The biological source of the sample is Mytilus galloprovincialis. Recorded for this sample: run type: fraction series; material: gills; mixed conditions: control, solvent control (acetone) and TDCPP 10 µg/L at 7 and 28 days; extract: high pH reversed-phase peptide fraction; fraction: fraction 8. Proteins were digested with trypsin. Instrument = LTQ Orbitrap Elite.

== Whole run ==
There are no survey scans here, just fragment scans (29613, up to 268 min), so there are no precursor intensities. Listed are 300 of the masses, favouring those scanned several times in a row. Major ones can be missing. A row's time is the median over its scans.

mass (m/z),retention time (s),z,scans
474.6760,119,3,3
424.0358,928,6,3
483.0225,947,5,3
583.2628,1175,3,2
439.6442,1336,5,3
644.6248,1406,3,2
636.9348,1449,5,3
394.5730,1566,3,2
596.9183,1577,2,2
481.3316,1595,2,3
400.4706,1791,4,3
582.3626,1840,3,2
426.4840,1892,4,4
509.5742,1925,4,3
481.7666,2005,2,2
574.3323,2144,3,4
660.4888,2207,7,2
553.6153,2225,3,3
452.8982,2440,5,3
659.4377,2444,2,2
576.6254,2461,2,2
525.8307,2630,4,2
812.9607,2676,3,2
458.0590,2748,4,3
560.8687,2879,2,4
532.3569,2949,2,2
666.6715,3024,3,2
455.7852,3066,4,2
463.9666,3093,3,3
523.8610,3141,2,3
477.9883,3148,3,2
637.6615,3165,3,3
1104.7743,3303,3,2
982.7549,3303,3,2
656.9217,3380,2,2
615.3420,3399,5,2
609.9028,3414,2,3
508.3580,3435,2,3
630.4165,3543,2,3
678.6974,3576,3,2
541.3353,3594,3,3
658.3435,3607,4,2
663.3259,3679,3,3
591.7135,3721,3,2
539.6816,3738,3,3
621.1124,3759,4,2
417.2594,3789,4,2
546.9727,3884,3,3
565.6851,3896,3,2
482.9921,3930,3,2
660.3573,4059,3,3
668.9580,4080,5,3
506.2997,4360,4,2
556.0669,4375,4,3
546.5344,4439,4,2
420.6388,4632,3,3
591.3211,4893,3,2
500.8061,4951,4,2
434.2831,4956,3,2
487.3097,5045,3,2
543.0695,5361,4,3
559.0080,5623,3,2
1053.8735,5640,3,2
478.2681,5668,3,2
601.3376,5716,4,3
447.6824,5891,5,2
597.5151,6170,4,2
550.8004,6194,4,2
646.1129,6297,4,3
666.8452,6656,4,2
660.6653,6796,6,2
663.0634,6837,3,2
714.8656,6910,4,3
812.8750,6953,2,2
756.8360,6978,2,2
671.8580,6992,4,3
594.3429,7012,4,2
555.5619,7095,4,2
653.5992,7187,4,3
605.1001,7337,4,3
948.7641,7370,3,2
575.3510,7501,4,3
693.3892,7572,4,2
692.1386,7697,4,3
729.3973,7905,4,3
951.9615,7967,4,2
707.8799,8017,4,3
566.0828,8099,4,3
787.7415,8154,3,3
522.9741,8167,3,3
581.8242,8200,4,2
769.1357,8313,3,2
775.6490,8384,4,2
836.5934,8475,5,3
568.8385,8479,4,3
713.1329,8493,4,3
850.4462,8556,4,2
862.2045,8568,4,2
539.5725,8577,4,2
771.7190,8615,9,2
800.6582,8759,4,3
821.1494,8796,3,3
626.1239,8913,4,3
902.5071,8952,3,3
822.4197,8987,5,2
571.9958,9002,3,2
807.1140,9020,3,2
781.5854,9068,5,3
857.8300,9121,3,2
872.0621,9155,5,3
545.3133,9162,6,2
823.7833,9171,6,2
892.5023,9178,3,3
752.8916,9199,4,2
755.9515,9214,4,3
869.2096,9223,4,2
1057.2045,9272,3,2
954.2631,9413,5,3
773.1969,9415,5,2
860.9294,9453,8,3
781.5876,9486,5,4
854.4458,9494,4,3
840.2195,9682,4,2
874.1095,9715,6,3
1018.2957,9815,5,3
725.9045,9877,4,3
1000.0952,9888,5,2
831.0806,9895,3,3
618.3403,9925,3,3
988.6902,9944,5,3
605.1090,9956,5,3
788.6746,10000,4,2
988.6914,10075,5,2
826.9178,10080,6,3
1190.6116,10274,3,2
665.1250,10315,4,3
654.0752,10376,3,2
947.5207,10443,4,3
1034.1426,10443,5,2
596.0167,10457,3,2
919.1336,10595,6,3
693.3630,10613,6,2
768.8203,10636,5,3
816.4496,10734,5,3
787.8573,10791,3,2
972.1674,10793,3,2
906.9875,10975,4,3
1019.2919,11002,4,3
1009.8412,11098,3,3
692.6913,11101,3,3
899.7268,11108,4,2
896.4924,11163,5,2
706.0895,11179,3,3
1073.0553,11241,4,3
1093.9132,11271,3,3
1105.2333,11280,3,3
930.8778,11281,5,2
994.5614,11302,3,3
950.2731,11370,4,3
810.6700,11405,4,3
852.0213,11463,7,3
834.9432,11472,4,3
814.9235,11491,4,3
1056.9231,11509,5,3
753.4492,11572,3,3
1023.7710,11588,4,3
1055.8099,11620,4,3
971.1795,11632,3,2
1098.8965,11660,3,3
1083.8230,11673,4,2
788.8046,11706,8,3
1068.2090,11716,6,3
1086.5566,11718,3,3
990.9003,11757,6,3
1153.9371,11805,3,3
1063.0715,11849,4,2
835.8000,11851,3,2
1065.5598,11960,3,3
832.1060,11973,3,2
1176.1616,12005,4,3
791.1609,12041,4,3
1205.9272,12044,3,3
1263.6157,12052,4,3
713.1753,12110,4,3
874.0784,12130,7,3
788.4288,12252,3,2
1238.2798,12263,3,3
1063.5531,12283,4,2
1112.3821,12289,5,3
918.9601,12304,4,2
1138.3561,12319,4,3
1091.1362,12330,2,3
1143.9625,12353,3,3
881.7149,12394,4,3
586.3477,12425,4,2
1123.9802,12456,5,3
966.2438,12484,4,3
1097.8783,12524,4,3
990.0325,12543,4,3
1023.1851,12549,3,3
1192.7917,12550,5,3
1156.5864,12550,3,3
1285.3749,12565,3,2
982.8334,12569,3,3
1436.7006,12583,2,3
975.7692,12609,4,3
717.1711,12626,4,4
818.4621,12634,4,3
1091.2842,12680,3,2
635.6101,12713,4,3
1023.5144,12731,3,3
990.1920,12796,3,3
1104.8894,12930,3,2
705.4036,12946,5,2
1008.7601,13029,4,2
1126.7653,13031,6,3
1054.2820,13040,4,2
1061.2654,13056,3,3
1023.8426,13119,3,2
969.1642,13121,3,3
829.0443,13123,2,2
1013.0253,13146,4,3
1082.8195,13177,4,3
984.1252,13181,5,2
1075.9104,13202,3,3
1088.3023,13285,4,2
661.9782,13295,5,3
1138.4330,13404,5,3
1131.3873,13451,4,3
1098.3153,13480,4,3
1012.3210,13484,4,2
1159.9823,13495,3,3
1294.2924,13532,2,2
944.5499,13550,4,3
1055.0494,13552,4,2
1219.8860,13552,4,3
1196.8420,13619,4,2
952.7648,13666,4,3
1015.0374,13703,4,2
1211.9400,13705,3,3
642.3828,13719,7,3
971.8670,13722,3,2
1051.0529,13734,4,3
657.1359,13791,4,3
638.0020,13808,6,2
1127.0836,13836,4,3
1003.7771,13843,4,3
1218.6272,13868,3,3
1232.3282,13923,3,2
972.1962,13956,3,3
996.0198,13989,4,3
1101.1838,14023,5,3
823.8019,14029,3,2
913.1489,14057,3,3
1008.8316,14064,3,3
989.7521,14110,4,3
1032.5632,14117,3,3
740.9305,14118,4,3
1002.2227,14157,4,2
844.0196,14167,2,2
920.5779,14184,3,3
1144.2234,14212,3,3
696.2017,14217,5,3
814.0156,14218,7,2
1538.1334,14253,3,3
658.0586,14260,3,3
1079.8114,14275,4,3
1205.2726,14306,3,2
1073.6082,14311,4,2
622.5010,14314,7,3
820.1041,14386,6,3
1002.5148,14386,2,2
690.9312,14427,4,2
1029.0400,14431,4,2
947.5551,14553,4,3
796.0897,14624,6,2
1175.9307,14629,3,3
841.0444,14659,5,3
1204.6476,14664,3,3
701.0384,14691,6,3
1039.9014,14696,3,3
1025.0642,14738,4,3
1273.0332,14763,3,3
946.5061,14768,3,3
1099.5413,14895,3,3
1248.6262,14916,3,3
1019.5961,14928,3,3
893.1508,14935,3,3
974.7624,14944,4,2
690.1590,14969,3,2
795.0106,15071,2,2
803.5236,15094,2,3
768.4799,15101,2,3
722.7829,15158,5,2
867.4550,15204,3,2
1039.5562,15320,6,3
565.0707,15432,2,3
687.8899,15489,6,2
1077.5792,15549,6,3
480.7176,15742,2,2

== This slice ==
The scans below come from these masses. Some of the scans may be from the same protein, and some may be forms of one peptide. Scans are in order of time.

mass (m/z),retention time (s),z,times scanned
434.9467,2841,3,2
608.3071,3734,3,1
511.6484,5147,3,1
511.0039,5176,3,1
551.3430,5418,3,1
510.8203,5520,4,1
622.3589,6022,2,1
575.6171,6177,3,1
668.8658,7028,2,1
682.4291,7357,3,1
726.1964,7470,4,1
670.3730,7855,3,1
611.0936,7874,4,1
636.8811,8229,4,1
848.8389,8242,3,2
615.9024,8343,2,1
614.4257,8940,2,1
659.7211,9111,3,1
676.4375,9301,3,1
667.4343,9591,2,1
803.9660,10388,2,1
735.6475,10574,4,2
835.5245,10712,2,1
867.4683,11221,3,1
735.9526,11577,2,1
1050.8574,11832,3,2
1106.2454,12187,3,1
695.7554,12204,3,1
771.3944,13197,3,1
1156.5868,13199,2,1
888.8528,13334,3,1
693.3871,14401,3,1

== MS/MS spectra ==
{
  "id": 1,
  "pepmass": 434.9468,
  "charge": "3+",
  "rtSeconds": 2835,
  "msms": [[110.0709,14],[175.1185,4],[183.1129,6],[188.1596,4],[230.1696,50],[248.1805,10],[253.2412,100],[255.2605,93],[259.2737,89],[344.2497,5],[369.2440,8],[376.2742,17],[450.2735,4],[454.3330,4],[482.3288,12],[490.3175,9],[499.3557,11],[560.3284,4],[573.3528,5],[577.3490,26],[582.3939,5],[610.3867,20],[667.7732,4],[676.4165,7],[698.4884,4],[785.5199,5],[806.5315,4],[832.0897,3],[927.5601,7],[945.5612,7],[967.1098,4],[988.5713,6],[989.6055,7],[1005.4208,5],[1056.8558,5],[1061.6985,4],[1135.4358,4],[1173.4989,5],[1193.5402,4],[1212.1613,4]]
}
Sequence: [TMT6plex]-RLQVSNK[TMT6plex], probable
Interpreted peaks:
y1 376.2742
y2 490.3175
y3 577.3490
y4 676.4165
b2 499.3557
b6 927.5601
y3-NH3 560.3284
y6-H2O++ 450.2735
b2-NH3 482.3288
b3-NH3 610.3867
whole tag 230.1696

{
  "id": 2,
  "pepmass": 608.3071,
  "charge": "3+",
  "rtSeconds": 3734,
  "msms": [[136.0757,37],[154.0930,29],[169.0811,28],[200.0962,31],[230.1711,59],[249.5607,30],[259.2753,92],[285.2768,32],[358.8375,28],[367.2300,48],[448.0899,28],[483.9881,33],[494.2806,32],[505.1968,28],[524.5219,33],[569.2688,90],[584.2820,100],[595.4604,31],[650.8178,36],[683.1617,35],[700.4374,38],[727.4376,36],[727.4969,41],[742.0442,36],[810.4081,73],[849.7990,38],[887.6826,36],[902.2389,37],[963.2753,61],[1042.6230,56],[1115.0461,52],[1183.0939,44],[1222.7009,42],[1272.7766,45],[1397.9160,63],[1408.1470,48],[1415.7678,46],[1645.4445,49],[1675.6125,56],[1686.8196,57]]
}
Sequence: [TMT6plex]-HGC[Carbamidomethyl]ISGTAQLGYSSR, probable
Interpreted peaks:
y5 569.2688
y7 810.4081
b1 367.2300
b3 584.2820
imm Y 136.0757
whole tag 230.1711

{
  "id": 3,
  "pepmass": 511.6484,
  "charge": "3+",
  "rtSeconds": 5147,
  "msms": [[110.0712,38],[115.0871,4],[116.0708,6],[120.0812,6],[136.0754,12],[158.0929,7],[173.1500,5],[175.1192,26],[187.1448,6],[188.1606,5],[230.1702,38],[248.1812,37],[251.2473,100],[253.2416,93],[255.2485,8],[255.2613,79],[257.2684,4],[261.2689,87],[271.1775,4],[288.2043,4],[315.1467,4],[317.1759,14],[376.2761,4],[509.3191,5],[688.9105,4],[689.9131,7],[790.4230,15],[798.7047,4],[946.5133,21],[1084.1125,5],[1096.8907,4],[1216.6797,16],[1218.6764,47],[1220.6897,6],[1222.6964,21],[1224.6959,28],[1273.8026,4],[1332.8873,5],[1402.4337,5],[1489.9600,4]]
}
Sequence: [TMT6plex]-K[TMT6plex]GVSWQTIR, probable
Interpreted peaks:
y1 175.1192
y2 288.2043
y6 790.4230
y8 946.5133
y1-NH3 158.0929
y2-NH3 271.1775
whole tag 230.1702

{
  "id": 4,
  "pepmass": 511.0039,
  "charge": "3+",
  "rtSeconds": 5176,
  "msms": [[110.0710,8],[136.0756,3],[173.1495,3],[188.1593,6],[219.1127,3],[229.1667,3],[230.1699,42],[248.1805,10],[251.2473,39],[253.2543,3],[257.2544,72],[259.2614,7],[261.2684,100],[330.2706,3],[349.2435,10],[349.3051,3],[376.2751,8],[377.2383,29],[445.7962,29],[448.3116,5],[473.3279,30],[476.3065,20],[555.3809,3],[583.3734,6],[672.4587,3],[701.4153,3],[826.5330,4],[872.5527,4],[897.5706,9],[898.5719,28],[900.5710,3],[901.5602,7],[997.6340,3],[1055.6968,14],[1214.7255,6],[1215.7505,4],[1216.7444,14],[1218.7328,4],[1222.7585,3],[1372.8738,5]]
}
Sequence: [TMT6plex]-FVPQK[TMT6plex]PK[TMT6plex], confident
Interpreted peaks:
y1 376.2751
y2 473.3279
y5 1055.6968
b1 377.2383
b2 476.3065
b4 701.4153
a1 349.2435
a2 448.3116
int(PQK[TMT6plex]) 583.3734
whole tag 230.1699

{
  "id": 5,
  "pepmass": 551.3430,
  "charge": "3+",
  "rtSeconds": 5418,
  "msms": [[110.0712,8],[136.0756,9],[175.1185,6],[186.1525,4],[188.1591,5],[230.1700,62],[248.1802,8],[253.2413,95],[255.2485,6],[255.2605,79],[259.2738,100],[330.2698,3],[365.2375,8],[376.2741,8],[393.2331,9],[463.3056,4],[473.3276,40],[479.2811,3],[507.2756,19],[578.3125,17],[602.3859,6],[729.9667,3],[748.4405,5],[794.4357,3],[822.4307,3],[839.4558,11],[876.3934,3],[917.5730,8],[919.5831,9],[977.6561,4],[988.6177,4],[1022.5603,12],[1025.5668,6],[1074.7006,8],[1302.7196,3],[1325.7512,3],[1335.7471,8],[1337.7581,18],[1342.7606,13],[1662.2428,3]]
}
Sequence: [TMT6plex]-YNAPFK[TMT6plex]PK[TMT6plex], confident
Interpreted peaks:
y1 376.2741
y2 473.3276
y4 977.6561
y5 1074.7006
b1 393.2331
b2 507.2756
b3 578.3125
b5 822.4307
a1 365.2375
a2 479.2811
a5 794.4357
int(PFK[TMT6plex]) 602.3859
imm Y 136.0756
whole tag 230.1700

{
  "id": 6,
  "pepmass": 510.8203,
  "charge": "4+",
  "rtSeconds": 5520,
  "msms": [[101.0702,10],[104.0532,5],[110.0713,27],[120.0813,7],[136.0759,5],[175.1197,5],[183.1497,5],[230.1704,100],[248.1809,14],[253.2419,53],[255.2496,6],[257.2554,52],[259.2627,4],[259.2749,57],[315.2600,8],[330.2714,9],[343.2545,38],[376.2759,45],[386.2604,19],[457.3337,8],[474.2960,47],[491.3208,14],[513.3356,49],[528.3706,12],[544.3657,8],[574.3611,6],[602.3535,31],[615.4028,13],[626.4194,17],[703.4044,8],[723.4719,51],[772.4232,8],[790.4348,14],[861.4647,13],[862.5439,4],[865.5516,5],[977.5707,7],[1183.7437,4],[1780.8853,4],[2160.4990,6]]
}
Sequence: [TMT6plex]-IMQTSAVK[TMT6plex]PLHK[TMT6plex], confident
Interpreted peaks:
y1 376.2759
y2 513.3356
y3 626.4194
y4 723.4719
b1 343.2545
b2 474.2960
b3 602.3535
b4 703.4044
b5 790.4348
b6 861.4647
b5-H2O 772.4232
a1 315.2600
a3 574.3611
int(VK[TMT6plex]) 457.3337
int(AVK[TMT6plex]) 528.3706
int(SAVK[TMT6plex]) 615.4028
imm Q 101.0702
imm M 104.0532
imm H 110.0713
whole tag 230.1704

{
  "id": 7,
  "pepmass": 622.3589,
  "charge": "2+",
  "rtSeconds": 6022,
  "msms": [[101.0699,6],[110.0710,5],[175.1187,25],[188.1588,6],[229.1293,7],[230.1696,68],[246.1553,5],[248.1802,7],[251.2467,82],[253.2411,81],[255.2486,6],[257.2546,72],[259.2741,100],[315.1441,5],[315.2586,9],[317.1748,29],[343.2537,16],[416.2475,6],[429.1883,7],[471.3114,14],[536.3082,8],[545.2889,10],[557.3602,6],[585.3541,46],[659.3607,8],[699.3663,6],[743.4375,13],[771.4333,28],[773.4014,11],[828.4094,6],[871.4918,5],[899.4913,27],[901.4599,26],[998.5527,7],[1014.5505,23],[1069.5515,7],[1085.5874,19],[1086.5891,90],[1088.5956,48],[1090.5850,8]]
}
Sequence: [TMT6plex]-LQNWQVAR, confident
Interpreted peaks:
y1 175.1187
y2 246.1553
y5 659.3607
y6 773.4014
y7 901.4599
b1 343.2537
b2 471.3114
b3 585.3541
b4 771.4333
b5 899.4913
b6 998.5527
y2-NH3 229.1293
a1 315.2586
a3 557.3602
a4 743.4375
a5 871.4918
int(QNW) 429.1883
imm Q 101.0699
whole tag 230.1696

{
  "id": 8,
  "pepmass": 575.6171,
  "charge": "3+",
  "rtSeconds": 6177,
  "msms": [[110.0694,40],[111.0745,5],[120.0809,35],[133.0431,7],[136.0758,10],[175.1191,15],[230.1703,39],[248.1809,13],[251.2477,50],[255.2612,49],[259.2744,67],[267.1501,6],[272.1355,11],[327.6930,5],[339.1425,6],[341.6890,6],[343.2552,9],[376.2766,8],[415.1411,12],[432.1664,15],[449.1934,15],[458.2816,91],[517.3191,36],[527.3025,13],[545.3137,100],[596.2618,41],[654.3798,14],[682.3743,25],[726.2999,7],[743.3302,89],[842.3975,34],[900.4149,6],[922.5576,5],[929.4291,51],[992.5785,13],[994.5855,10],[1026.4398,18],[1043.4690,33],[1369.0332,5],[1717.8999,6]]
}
Sequence: [TMT6plex]-LDSHNSVFFC[Carbamidomethyl]NR, confident
Interpreted peaks:
y1 175.1191
y3 449.1934
y4 596.2618
y5 743.3302
y6 842.3975
y7 929.4291
y8 1043.4690
b1 343.2552
b2 458.2816
b3 545.3137
b4 682.3743
b4++ 341.6890
y2-NH3 272.1355
y3-NH3 432.1664
y5-NH3 726.2999
y8-NH3 1026.4398
b3-H2O 527.3025
a3 517.3191
a4 654.3798
int(SHN) 339.1425
imm H 110.0694
imm F 120.0809
imm C(cam) 133.0431
whole tag 230.1703
imm H M+1 111.0745

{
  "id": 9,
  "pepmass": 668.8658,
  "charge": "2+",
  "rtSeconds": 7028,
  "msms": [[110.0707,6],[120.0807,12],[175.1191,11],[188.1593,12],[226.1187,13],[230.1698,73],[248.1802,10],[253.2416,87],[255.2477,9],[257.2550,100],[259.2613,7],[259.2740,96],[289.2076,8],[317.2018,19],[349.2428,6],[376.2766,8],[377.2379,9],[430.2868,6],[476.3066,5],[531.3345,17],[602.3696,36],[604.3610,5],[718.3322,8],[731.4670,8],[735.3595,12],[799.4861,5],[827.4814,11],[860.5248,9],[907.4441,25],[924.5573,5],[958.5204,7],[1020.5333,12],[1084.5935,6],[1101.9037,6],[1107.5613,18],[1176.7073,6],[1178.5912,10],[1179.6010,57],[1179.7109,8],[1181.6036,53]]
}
Sequence: [TMT6plex]-SITAPQMFGR, confident
Interpreted peaks:
y1 175.1191
y6 735.3595
y8 907.4441
y9 1020.5333
b1 317.2018
b2 430.2868
b3 531.3345
b4 602.3696
b6 827.4814
b7 958.5204
y6-NH3 718.3322
a1 289.2076
a6 799.4861
imm F 120.0807
whole tag 230.1698

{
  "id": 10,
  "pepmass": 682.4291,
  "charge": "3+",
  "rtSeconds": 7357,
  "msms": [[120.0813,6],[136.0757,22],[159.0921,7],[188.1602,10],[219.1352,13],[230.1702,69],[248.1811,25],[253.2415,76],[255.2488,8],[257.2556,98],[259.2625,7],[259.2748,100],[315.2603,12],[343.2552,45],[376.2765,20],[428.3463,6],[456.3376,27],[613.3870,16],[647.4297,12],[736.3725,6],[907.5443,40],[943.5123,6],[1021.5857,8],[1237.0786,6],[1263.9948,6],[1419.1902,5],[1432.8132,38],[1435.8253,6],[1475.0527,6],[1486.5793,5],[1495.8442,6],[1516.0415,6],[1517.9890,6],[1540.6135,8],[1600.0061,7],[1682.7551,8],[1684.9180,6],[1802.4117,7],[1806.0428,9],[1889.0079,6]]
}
Sequence: [TMT6plex]-LIPNK[TMT6plex]NPYSAIK[TMT6plex], confident
Interpreted peaks:
y1 376.2765
y4 647.4297
y6 907.5443
y7 1021.5857
b1 343.2552
b2 456.3376
a1 315.2603
a2 428.3463
imm Y 136.0757
whole tag 230.1702

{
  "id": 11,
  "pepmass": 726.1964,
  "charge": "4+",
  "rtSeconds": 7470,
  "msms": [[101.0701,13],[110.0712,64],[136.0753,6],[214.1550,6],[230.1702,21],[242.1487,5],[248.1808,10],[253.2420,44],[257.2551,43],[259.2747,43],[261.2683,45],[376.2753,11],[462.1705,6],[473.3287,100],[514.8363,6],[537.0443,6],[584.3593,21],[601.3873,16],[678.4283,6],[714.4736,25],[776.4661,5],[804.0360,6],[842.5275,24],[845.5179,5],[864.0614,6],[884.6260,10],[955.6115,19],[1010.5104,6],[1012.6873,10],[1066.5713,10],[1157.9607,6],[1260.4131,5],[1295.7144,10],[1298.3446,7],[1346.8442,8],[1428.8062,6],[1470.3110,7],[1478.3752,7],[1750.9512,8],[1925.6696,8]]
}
Sequence: [TMT6plex]-K[TMT6plex]LIAQSQQVQNHLLQIQPK[TMT6plex], confident
Interpreted peaks:
y1 376.2753
y2 473.3287
y3 601.3873
y4 714.4736
y5 842.5275
y6 955.6115
b4 884.6260
b5 1012.6873
b8++ 678.4283
y3-NH3 584.3593
int(LQ-CO) 214.1550
int(LQ) 242.1487
imm Q 101.0701
imm H 110.0712
whole tag 230.1702

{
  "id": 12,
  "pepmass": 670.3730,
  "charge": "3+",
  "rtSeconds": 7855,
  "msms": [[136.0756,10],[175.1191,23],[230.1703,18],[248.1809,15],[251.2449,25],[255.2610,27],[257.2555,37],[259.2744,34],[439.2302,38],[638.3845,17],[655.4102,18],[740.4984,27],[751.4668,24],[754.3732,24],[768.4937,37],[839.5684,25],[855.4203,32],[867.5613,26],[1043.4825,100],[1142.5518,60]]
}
Sequence: [TMT6plex]-RTPALVVGMTSLDTYR, confident
Interpreted peaks:
y1 175.1191
y3 439.2302
y6 754.3732
y7 855.4203
y9 1043.4825
y10 1142.5518
b4 655.4102
b5 768.4937
b6 867.5613
b4-NH3 638.3845
b5-NH3 751.4668
a5 740.4984
a6 839.5684
imm Y 136.0756
whole tag 230.1703

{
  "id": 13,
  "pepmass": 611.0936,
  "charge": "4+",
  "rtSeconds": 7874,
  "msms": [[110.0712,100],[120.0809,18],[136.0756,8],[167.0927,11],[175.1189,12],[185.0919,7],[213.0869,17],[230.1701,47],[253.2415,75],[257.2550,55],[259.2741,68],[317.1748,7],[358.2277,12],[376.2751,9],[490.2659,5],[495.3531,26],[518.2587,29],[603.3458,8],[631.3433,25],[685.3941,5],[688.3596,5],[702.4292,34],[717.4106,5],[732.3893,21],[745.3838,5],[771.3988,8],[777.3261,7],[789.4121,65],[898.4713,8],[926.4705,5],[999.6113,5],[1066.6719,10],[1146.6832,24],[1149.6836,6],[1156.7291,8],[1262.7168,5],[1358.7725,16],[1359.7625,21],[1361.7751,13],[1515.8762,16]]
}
Sequence: [TMT6plex]-QC[Carbamidomethyl]ITGHPDFPK[TMT6plex]PGILFR, confident
Interpreted peaks:
y1 175.1189
y6 702.4292
y8 1156.7291
y11 1515.8762
b1 358.2277
b2 518.2587
b3 631.3433
b4 732.3893
b5 789.4121
b6 926.4705
b5-H2O 771.3988
a2 490.2659
a3 603.3458
a6 898.4713
int(PD-CO) 185.0919
int(PD) 213.0869
int(DFPK[TMT6plex]) 717.4106
imm H 110.0712
imm F 120.0809
whole tag 230.1701

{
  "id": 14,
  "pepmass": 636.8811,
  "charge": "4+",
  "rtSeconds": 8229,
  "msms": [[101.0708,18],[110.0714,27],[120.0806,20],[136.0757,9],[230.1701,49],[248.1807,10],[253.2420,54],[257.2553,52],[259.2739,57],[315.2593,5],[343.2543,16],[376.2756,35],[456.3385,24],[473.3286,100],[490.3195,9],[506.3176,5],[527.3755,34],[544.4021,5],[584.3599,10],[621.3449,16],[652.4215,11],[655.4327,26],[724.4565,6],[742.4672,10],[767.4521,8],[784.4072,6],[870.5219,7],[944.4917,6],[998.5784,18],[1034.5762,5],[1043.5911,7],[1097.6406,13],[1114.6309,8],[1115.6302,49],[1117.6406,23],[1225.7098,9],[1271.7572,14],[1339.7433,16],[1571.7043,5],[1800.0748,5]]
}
Relative to scan 11, this peptide measures about 357.26 Da lighter. Shared peaks include scan 11's y1 and y2. Shifted by that mass: that scan's b4 to 527.3755 (b3 here), b5 to 655.4327 (b4 here).
Sequence: [TMT6plex]-LIAQSQQVQNHLLQIQPK[TMT6plex], confident
Interpreted peaks:
y1 376.2756
y2 473.3286
b1 343.2543
b2 456.3385
b3 527.3755
b4 655.4327
b5 742.4672
b6 870.5219
b7 998.5784
b9 1225.7098
b10 1339.7433
y3-NH3 584.3599
b5-H2O 724.4565
a1 315.2593
imm Q 101.0708
imm H 110.0714
whole tag 230.1701

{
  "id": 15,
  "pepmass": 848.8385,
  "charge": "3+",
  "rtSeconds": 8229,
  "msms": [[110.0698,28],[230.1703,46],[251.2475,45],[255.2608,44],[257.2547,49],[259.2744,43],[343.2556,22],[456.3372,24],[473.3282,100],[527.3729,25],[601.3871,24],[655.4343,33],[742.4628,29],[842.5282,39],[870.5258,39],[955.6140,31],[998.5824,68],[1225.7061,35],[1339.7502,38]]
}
Same neutral mass as scan 14, in a different charge state and at about the same time. Shared peaks include scan 14's b3, b4, b5, b6, b7, b9, b10 and y2.
Sequence: [TMT6plex]-LIAQSQQVQNHLLQIQPK[TMT6plex], confident
Interpreted peaks:
y2 473.3282
y3 601.3871
y5 842.5282
y6 955.6140
b1 343.2556
b2 456.3372
b3 527.3729
b4 655.4343
b5 742.4628
b6 870.5258
b7 998.5824
b9 1225.7061
b10 1339.7502
imm H 110.0698
whole tag 230.1703

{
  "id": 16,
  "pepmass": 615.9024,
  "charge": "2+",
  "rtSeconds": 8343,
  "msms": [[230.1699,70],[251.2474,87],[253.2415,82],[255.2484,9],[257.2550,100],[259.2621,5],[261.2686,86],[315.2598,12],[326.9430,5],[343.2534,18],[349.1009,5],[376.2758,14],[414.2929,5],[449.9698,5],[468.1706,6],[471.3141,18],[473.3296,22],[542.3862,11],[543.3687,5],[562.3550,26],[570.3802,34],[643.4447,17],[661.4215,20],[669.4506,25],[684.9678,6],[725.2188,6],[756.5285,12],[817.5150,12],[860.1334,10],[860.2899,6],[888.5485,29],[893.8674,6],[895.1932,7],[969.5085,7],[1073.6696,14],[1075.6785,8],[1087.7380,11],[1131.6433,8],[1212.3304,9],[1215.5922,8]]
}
Sequence: [TMT6plex]-LAGVVWK[TMT6plex], confident
Interpreted peaks:
y1 376.2758
y2 562.3550
y3 661.4215
y5 817.5150
y6 888.5485
b1 343.2534
b2 414.2929
b3 471.3141
b4 570.3802
b5 669.4506
a1 315.2598
a4 542.3862
whole tag 230.1699

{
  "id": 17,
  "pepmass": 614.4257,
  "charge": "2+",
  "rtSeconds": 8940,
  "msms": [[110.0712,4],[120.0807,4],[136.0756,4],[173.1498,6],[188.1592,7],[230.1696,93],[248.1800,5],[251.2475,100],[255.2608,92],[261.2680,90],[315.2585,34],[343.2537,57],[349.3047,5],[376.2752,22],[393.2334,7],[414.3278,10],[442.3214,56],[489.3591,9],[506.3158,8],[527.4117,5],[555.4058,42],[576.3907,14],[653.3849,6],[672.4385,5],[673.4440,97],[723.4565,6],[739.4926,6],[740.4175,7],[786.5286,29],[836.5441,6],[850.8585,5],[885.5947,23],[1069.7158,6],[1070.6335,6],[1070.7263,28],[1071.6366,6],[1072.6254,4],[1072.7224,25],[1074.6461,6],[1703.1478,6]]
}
Sequence: [TMT6plex]-IVLPSLK[TMT6plex], confident
Interpreted peaks:
y1 376.2752
y2 489.3591
y3 576.3907
y4 673.4440
y5 786.5286
y6 885.5947
b1 343.2537
b2 442.3214
b3 555.4058
b5 739.4926
a1 315.2585
a2 414.3278
a3 527.4117
whole tag 230.1696

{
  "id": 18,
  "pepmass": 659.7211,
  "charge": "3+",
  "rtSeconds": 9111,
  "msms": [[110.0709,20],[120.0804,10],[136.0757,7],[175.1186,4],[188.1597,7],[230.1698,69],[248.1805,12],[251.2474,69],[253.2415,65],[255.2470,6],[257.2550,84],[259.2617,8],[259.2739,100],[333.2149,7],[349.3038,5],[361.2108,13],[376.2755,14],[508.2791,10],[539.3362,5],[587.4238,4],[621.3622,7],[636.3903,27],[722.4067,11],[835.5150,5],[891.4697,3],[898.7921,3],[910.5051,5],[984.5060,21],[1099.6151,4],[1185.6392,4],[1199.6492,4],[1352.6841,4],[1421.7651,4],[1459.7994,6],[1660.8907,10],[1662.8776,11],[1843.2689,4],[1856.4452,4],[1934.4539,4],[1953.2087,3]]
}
Sequence: [TMT6plex]-MFLTFDK[TMT6plex]PYK[TMT6plex], confident
Interpreted peaks:
y1 376.2755
y2 539.3362
y3 636.3903
b1 361.2108
b2 508.2791
b3 621.3622
b4 722.4067
b6 984.5060
a1 333.2149
imm F 120.0804
imm Y 136.0757
whole tag 230.1698

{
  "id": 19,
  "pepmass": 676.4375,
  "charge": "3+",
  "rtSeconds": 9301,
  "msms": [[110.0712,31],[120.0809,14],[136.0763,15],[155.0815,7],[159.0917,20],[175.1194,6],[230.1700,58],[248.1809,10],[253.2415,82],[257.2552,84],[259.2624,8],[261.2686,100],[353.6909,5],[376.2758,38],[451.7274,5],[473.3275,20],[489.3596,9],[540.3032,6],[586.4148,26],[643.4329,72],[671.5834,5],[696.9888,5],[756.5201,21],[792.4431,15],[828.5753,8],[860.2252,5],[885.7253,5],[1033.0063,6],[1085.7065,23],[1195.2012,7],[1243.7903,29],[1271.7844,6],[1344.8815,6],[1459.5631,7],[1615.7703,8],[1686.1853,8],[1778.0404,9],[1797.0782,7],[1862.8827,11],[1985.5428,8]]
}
Sequence: [TMT6plex]-K[TMT6plex]QLLSGWIGPIK[TMT6plex], confident
Interpreted peaks:
y1 376.2758
y2 489.3596
y3 586.4148
y4 643.4329
y5 756.5201
b3 828.5753
b6 1085.7065
b7 1271.7844
a7 1243.7903
imm W 159.0917
whole tag 230.1700

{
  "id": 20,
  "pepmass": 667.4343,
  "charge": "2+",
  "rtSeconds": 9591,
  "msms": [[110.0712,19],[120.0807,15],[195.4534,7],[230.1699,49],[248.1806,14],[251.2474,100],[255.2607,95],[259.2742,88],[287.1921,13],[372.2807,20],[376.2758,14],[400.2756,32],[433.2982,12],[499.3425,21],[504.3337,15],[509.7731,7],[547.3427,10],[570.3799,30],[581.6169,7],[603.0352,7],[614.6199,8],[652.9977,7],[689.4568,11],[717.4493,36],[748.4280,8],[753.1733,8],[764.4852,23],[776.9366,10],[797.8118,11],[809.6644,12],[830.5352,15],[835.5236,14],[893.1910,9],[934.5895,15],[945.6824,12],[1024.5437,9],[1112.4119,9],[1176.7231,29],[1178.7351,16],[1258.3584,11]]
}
Sequence: [TMT6plex]-GIVAFIAGK[TMT6plex], confident
Interpreted peaks:
y1 376.2758
y2 433.2982
y3 504.3337
y5 764.4852
y6 835.5236
y7 934.5895
b1 287.1921
b2 400.2756
b3 499.3425
b4 570.3799
b5 717.4493
b6 830.5352
a2 372.2807
a5 689.4568
imm F 120.0807
whole tag 230.1699

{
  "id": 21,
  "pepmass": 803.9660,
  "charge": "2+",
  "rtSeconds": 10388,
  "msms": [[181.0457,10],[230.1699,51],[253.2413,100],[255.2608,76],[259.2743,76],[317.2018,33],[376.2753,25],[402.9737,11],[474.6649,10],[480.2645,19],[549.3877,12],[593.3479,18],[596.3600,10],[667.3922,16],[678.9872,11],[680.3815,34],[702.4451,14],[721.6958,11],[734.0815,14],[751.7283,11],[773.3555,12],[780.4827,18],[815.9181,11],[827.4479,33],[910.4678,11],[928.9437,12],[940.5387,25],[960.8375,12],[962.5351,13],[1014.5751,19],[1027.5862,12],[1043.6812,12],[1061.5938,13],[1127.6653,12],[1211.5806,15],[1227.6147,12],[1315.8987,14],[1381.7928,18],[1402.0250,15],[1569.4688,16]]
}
Sequence: [TMT6plex]-SYLSFIAGYK[TMT6plex], confident
Interpreted peaks:
y1 376.2753
y3 596.3600
y4 667.3922
y5 780.4827
y7 1014.5751
y8 1127.6653
b1 317.2018
b2 480.2645
b3 593.3479
b4 680.3815
b5 827.4479
b6 940.5387
whole tag 230.1699

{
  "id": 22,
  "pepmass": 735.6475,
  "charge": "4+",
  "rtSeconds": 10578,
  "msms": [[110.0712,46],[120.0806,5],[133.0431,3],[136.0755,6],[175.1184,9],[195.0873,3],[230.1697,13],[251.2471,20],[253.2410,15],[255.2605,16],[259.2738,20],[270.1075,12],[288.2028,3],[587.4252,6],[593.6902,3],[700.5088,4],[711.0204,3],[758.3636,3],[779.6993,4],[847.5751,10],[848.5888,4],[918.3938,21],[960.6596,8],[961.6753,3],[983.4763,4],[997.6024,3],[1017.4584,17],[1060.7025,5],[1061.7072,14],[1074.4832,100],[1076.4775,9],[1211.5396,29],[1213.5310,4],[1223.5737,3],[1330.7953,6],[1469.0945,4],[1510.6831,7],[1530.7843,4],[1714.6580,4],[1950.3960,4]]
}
Sequence: [TMT6plex]-K[TMT6plex]LFITPGDVEGLHGVC[Carbamidomethyl]C[Carbamidomethyl]YFLR, confident
Interpreted peaks:
y1 175.1184
y2 288.2028
y5 758.3636
y6 918.3938
y7 1017.4584
y8 1074.4832
y9 1211.5396
y12 1510.6831
b1 587.4252
b2 700.5088
b3 847.5751
b4 960.6596
b5 1061.7072
b8 1330.7953
int(HG) 195.0873
int(PGD) 270.1075
imm H 110.0712
imm F 120.0806
imm C(cam) 133.0431
imm Y 136.0755
whole tag 230.1697

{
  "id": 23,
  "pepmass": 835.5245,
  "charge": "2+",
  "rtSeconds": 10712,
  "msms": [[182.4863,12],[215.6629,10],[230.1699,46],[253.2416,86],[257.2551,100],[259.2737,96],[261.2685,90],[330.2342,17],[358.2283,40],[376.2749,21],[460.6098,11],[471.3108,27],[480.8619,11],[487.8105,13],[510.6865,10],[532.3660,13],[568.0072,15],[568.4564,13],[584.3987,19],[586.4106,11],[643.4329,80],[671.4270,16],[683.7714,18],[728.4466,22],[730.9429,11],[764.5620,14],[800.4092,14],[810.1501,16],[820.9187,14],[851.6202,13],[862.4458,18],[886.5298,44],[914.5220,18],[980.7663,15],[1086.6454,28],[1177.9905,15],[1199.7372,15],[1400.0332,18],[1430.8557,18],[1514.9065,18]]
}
Against scan 19, the neutral mass is about 357.26 Da lighter. Recurring here: scan 19's y1, y3 and y4. Shifted by that mass: that scan's b3 to 471.3108 (b2 here), b6 to 728.4466 (b5 here), b7 to 914.5220 (b6 here).
Sequence: [TMT6plex]-QLLSGWIGPIK[TMT6plex], confident
Interpreted peaks:
y1 376.2749
y3 586.4106
y4 643.4329
y8 1086.6454
y9 1199.7372
b1 358.2283
b2 471.3108
b3 584.3987
b4 671.4270
b5 728.4466
b6 914.5220
a1 330.2342
a6 886.5298
whole tag 230.1699

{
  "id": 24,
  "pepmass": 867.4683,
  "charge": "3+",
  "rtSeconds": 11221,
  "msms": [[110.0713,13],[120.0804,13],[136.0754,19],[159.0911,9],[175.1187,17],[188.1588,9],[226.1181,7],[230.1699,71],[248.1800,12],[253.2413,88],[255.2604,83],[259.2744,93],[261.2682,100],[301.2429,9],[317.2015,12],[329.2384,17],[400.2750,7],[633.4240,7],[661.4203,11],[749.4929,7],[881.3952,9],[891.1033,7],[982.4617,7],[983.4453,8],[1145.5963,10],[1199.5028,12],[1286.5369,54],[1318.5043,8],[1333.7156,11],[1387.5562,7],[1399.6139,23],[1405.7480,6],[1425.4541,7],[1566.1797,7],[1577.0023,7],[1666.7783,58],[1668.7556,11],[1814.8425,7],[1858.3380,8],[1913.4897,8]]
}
Sequence: [TMT6plex]-SLK[TMT6plex]FPGLISGC[Carbamidomethyl]TMNWFQR, probable
Interpreted peaks:
y1 175.1187
y7 982.4617
y9 1199.5028
y10 1286.5369
y11 1399.6139
y14 1666.7783
b1 317.2015
imm F 120.0804
imm W 159.0911
whole tag 230.1699

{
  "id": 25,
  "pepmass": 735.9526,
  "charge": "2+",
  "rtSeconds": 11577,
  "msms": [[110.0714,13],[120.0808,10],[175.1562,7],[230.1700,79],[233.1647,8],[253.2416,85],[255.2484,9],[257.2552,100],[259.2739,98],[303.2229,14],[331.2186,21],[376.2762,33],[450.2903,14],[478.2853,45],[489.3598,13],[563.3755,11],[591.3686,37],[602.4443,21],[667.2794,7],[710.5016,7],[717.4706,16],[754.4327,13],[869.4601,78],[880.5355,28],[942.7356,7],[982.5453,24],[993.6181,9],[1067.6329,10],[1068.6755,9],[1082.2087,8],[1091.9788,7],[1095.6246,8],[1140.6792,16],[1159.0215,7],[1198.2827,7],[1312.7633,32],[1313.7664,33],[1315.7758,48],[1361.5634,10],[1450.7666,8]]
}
Sequence: [TMT6plex]-TFLYDLLK[TMT6plex], confident
Interpreted peaks:
y1 376.2762
y2 489.3598
y3 602.4443
y4 717.4706
y5 880.5355
y6 993.6181
y7 1140.6792
b1 331.2186
b2 478.2853
b3 591.3686
b4 754.4327
b5 869.4601
b6 982.5453
b7 1095.6246
a1 303.2229
a2 450.2903
a3 563.3755
a7 1067.6329
imm F 120.0808
whole tag 230.1700

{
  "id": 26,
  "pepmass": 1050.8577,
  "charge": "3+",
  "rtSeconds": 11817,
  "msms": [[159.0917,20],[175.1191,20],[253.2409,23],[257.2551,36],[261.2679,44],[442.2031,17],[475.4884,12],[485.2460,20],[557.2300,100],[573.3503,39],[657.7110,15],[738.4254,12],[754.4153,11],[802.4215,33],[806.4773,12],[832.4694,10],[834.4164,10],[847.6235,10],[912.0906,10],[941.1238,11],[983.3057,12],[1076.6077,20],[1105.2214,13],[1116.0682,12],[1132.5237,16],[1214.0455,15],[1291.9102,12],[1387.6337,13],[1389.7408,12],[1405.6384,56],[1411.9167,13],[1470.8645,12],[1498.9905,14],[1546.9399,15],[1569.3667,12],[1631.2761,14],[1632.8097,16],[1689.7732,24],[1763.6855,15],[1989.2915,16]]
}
Sequence: [Acetyl]-AGRDDPGK[TMT6plex]FFVGNLSWNTDNDVLWR, probable
Interpreted peaks:
y1 175.1191
y4 573.3503
y6 802.4215
y9 1132.5237
y11 1405.6384
y14 1689.7732
b4 442.2031
b5 557.2300
b13 1632.8097
y11-H2O 1387.6337
int(PGK[TMT6plex]FF) 806.4773
imm W 159.0917

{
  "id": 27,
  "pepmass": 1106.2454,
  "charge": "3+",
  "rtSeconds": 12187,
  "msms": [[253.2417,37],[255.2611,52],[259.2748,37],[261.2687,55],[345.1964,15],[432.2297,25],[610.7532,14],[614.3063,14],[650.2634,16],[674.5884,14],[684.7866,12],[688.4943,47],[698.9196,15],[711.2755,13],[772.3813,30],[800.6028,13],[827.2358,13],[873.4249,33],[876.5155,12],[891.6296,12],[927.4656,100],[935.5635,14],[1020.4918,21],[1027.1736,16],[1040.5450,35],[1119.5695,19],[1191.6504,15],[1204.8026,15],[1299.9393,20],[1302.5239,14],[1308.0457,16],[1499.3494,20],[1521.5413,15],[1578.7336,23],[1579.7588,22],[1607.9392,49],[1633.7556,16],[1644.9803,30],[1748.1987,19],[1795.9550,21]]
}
Sequence: [TMT6plex]-DSPWGTFVGTWDMPLK[TMT6plex]IPGNTNPTAR, probable
Interpreted peaks:
y9 927.4656
y10 1040.5450
y13 1607.9392
b1 345.1964
b2 432.2297
b5 772.3813
b6 873.4249
b7 1020.4918
b8 1119.5695
b12 1578.7336

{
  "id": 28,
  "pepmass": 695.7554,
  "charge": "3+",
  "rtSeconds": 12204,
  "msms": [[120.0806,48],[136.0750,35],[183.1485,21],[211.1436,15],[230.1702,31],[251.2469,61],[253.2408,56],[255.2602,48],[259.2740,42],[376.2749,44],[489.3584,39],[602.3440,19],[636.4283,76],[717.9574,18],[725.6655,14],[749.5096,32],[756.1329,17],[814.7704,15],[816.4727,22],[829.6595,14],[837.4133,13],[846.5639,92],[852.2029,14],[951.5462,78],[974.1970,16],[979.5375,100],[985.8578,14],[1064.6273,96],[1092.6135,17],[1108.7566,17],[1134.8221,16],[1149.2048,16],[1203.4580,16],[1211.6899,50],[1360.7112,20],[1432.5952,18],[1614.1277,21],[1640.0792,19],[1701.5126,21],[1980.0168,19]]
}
Sequence: [TMT6plex]-RTDLTYIFPLFLK[TMT6plex], confident
Interpreted peaks:
y1 376.2749
y2 489.3584
y3 636.4283
y4 749.5096
y5 846.5639
b3 602.3440
b5 816.4727
b6 979.5375
b7 1092.6135
a6 951.5462
a7 1064.6273
imm F 120.0806
imm Y 136.0750
whole tag 230.1702

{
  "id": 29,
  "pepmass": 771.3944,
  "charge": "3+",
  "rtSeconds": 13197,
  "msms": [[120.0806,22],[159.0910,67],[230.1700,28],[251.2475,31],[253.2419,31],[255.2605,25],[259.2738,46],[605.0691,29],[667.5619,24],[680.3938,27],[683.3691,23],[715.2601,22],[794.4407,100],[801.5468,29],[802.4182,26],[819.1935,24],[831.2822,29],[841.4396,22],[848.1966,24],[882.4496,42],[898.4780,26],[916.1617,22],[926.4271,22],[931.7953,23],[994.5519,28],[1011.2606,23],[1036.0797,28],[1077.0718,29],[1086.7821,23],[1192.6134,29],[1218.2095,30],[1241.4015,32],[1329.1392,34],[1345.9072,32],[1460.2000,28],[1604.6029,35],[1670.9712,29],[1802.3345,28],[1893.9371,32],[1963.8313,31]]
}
Sequence: [TMT6plex]-FFVGNLSWNTDNDVLWR, probable
Interpreted peaks:
y6 802.4182
b4 680.3938
b5 794.4407
b7 994.5519
imm F 120.0806
imm W 159.0910
whole tag 230.1700

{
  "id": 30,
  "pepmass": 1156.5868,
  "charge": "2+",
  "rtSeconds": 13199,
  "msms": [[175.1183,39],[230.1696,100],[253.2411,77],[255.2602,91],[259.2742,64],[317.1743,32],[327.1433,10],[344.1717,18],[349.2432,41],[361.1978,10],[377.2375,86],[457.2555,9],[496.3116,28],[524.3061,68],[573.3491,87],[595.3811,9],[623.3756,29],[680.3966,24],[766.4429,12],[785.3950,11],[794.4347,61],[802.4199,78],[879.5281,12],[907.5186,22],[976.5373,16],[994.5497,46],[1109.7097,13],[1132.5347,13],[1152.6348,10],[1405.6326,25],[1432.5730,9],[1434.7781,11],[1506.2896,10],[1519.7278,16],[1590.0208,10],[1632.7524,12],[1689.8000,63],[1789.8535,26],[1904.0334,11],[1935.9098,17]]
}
The same neutral mass as scan 29, in a different charge state and at about the same time. Recurring here: that scan's b4, b5, b7 and y6.
Sequence: [TMT6plex]-FFVGNLSWNTDNDVLWR, confident
Interpreted peaks:
y1 175.1183
y2 361.1978
y4 573.3491
y6 802.4199
y9 1132.5347
y11 1405.6326
y13 1632.7524
y14 1689.8000
y16 1935.9098
b1 377.2375
b2 524.3061
b3 623.3756
b4 680.3966
b5 794.4347
b6 907.5186
b7 994.5497
y2-NH3 344.1717
y3-NH3 457.2555
y6-NH3 785.3950
b7-H2O 976.5373
a1 349.2432
a2 496.3116
a3 595.3811
a5 766.4429
a6 879.5281
whole tag 230.1696

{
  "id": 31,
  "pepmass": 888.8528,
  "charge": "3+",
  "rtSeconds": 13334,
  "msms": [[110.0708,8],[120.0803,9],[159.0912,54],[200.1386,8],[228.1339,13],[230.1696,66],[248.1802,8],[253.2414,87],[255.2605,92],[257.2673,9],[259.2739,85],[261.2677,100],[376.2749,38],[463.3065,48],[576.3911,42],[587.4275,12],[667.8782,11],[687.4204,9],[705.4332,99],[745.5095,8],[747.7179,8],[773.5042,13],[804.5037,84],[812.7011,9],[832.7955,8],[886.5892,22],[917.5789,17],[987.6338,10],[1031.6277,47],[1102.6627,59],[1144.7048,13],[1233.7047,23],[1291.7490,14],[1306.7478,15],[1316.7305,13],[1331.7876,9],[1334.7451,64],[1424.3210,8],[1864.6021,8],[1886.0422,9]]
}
Sequence: [TMT6plex]-K[TMT6plex]WITDMTWLNLVELSK[TMT6plex], confident
Interpreted peaks:
y1 376.2749
y2 463.3065
y3 576.3911
y4 705.4332
y5 804.5037
y6 917.5789
y7 1031.6277
y8 1144.7048
b1 587.4275
b2 773.5042
b3 886.5892
b4 987.6338
b5 1102.6627
b6 1233.7047
b7 1334.7451
b7++ 667.8782
y4-H2O 687.4204
b7-H2O 1316.7305
a2 745.5095
a7 1306.7478
int(LN-CO) 200.1386
int(LN) 228.1339
imm W 159.0912
whole tag 230.1696

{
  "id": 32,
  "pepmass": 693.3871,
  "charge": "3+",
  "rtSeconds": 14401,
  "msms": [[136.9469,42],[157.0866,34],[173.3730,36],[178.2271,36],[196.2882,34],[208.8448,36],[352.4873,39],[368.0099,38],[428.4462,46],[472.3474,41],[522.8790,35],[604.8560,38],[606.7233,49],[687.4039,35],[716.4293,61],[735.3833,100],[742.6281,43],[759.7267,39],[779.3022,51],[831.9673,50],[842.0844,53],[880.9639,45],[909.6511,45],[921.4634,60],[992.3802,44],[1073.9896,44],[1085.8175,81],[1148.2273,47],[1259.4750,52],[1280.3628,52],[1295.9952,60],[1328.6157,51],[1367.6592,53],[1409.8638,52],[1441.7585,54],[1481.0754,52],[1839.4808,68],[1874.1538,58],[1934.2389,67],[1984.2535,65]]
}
Sequence: [TMT6plex]-NYLDWLTNLPWGK[TMT6plex], possible
Interpreted peaks:
y4 716.4293
b4 735.3833
b5 921.4634
b10-H2O 1441.7585

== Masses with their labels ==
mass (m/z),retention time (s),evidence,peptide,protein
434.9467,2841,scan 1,[TMT6plex]-RLQVSNK[TMT6plex],"Dynein heavy chain, axonemal (A0A8B6FT09)"
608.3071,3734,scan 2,[TMT6plex]-HGC[Carbamidomethyl]ISGTAQLGYSSR,H-type lectin domain-containing protein (A0A8B6FPI5)
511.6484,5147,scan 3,[TMT6plex]-K[TMT6plex]GVSWQTIR,"Dynein heavy chain, axonemal (A0A8B6FT09)"
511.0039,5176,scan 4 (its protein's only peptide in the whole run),[TMT6plex]-FVPQK[TMT6plex]PK[TMT6plex],Uncharacterized protein (A0A8B6G2Q0) (rests on one peptide)
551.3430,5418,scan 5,[TMT6plex]-YNAPFK[TMT6plex]PK[TMT6plex],"Dynein heavy chain, axonemal (A0A8B6FT09)"
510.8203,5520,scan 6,[TMT6plex]-IMQTSAVK[TMT6plex]PLHK[TMT6plex],"Dynein heavy chain, axonemal (A0A8B6FT09)"
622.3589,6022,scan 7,[TMT6plex]-LQNWQVAR,Cilia- and flagella-associated protein 126 (A0A8B6HJY0)
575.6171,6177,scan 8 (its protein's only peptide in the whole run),[TMT6plex]-LDSHNSVFFC[Carbamidomethyl]NR,Small glutamine-rich tetratricopeptide repeat-containing protein alpha (A0A8B6BW66) (rests on one peptide)
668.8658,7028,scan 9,[TMT6plex]-SITAPQMFGR,"Dynein heavy chain, axonemal (A0A8B6FT09)"
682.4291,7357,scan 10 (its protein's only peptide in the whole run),[TMT6plex]-LIPNK[TMT6plex]NPYSAIK[TMT6plex],Uncharacterized protein (A0A8B6DCJ1) (rests on one peptide)
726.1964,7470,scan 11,[TMT6plex]-K[TMT6plex]LIAQSQQVQNHLLQIQPK[TMT6plex],"Dynein heavy chain, axonemal (A0A8B6FT09)"
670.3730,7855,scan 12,[TMT6plex]-RTPALVVGMTSLDTYR,H-type lectin domain-containing protein (A0A8B6FPI5)
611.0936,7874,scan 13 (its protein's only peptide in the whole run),[TMT6plex]-QC[Carbamidomethyl]ITGHPDFPK[TMT6plex]PGILFR,Adenine phosphoribosyltransferase (A0A8B6F1T7) (rests on one peptide)
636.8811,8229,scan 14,[TMT6plex]-LIAQSQQVQNHLLQIQPK[TMT6plex],"Dynein heavy chain, axonemal (A0A8B6FT09)"
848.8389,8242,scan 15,[TMT6plex]-LIAQSQQVQNHLLQIQPK[TMT6plex],"Dynein heavy chain, axonemal (A0A8B6FT09)"
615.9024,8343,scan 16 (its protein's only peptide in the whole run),[TMT6plex]-LAGVVWK[TMT6plex],Calpain-5 (A0A8B6C5I5) (rests on one peptide)
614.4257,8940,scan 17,[TMT6plex]-IVLPSLK[TMT6plex],"Dynein heavy chain, axonemal (A0A8B6FT09)"
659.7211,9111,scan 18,[TMT6plex]-MFLTFDK[TMT6plex]PYK[TMT6plex],C2 domain-containing protein (A0A8B6FZ76)
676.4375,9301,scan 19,[TMT6plex]-K[TMT6plex]QLLSGWIGPIK[TMT6plex],Neural cell adhesion molecule (A0A8B6EE91)
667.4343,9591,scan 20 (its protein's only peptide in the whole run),[TMT6plex]-GIVAFIAGK[TMT6plex],Calponin-homology (CH) domain-containing protein (A0A8B6DES3) (rests on one peptide)
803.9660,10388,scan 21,[TMT6plex]-SYLSFIAGYK[TMT6plex],"Dynein heavy chain, axonemal (A0A8B6FT09)"
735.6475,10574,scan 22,[TMT6plex]-K[TMT6plex]LFITPGDVEGLHGVC[Carbamidomethyl]C[Carbamidomethyl]YFLR,"Dynein heavy chain, axonemal (A0A8B6FT09)"
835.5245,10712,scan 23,[TMT6plex]-QLLSGWIGPIK[TMT6plex],Neural cell adhesion molecule (A0A8B6EE91)
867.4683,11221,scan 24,[TMT6plex]-SLK[TMT6plex]FPGLISGC[Carbamidomethyl]TMNWFQR,"Dynein heavy chain, axonemal (A0A8B6FT09)"
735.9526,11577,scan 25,[TMT6plex]-TFLYDLLK[TMT6plex],EF-hand domain-containing protein (A0A8B6GEP1)
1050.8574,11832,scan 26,[Acetyl]-AGRDDPGK[TMT6plex]FFVGNLSWNTDNDVLWR,RNA-binding protein Musashi (A0A8B6D2Y9)
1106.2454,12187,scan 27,[TMT6plex]-DSPWGTFVGTWDMPLK[TMT6plex]IPGNTNPTAR,Cilia- and flagella-associated protein 126 (A0A8B6HJY0)
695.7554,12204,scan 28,[TMT6plex]-RTDLTYIFPLFLK[TMT6plex],"Dynein heavy chain, axonemal (A0A8B6FT09)"
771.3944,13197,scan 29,[TMT6plex]-FFVGNLSWNTDNDVLWR,RNA-binding protein Musashi (A0A8B6D2Y9)
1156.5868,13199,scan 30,[TMT6plex]-FFVGNLSWNTDNDVLWR,RNA-binding protein Musashi (A0A8B6D2Y9)
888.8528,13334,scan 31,[TMT6plex]-K[TMT6plex]WITDMTWLNLVELSK[TMT6plex],"Dynein heavy chain, axonemal (A0A8B6FT09)"
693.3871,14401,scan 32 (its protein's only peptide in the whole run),[TMT6plex]-NYLDWLTNLPWGK[TMT6plex] (uncertain),"endopeptidase La (A0A8B6GU80), if the peptide is right (rests on one peptide)"

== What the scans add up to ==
- Scans 1, 3, 5, 6, 9, 11, 14, 15, 17, 21, 22, 24, 28 and 31: 13 peptides of Dynein heavy chain, axonemal (MGAL_10B085544, A0A8B6FT09). These scans cover residues 173-193, 231-237, 1015-1021, 1104-1115, 1315-1333, 1613-1620, 2308-2317, 3108-3125, 3186-3195, 3945-3960, 4244-4252 and 4603-4615 of its 4635 residues.
- Scans 2 and 12: 2 peptides of H-type lectin domain-containing protein (MGAL_10B084032, A0A8B6FPI5). These scans cover residues 78-92 and 109-124 of its 166 residues.
- Scans 7 and 27: 2 peptides of Cilia- and flagella-associated protein 126 (MGAL_10B037626, A0A8B6HJY0). These scans cover residues 19-26 and 58-83 of its 238 residues.
- Scans 19 and 23: 2 peptides of Neural cell adhesion molecule (MGAL_10B029499, A0A8B6EE91). These scans cover residues 664-675 of its 1140 residues.
- Scans 26, 29 and 30: 2 peptides of RNA-binding protein Musashi (MGAL_10B036119, A0A8B6D2Y9). These scans cover residues 2-26 of its 88 residues.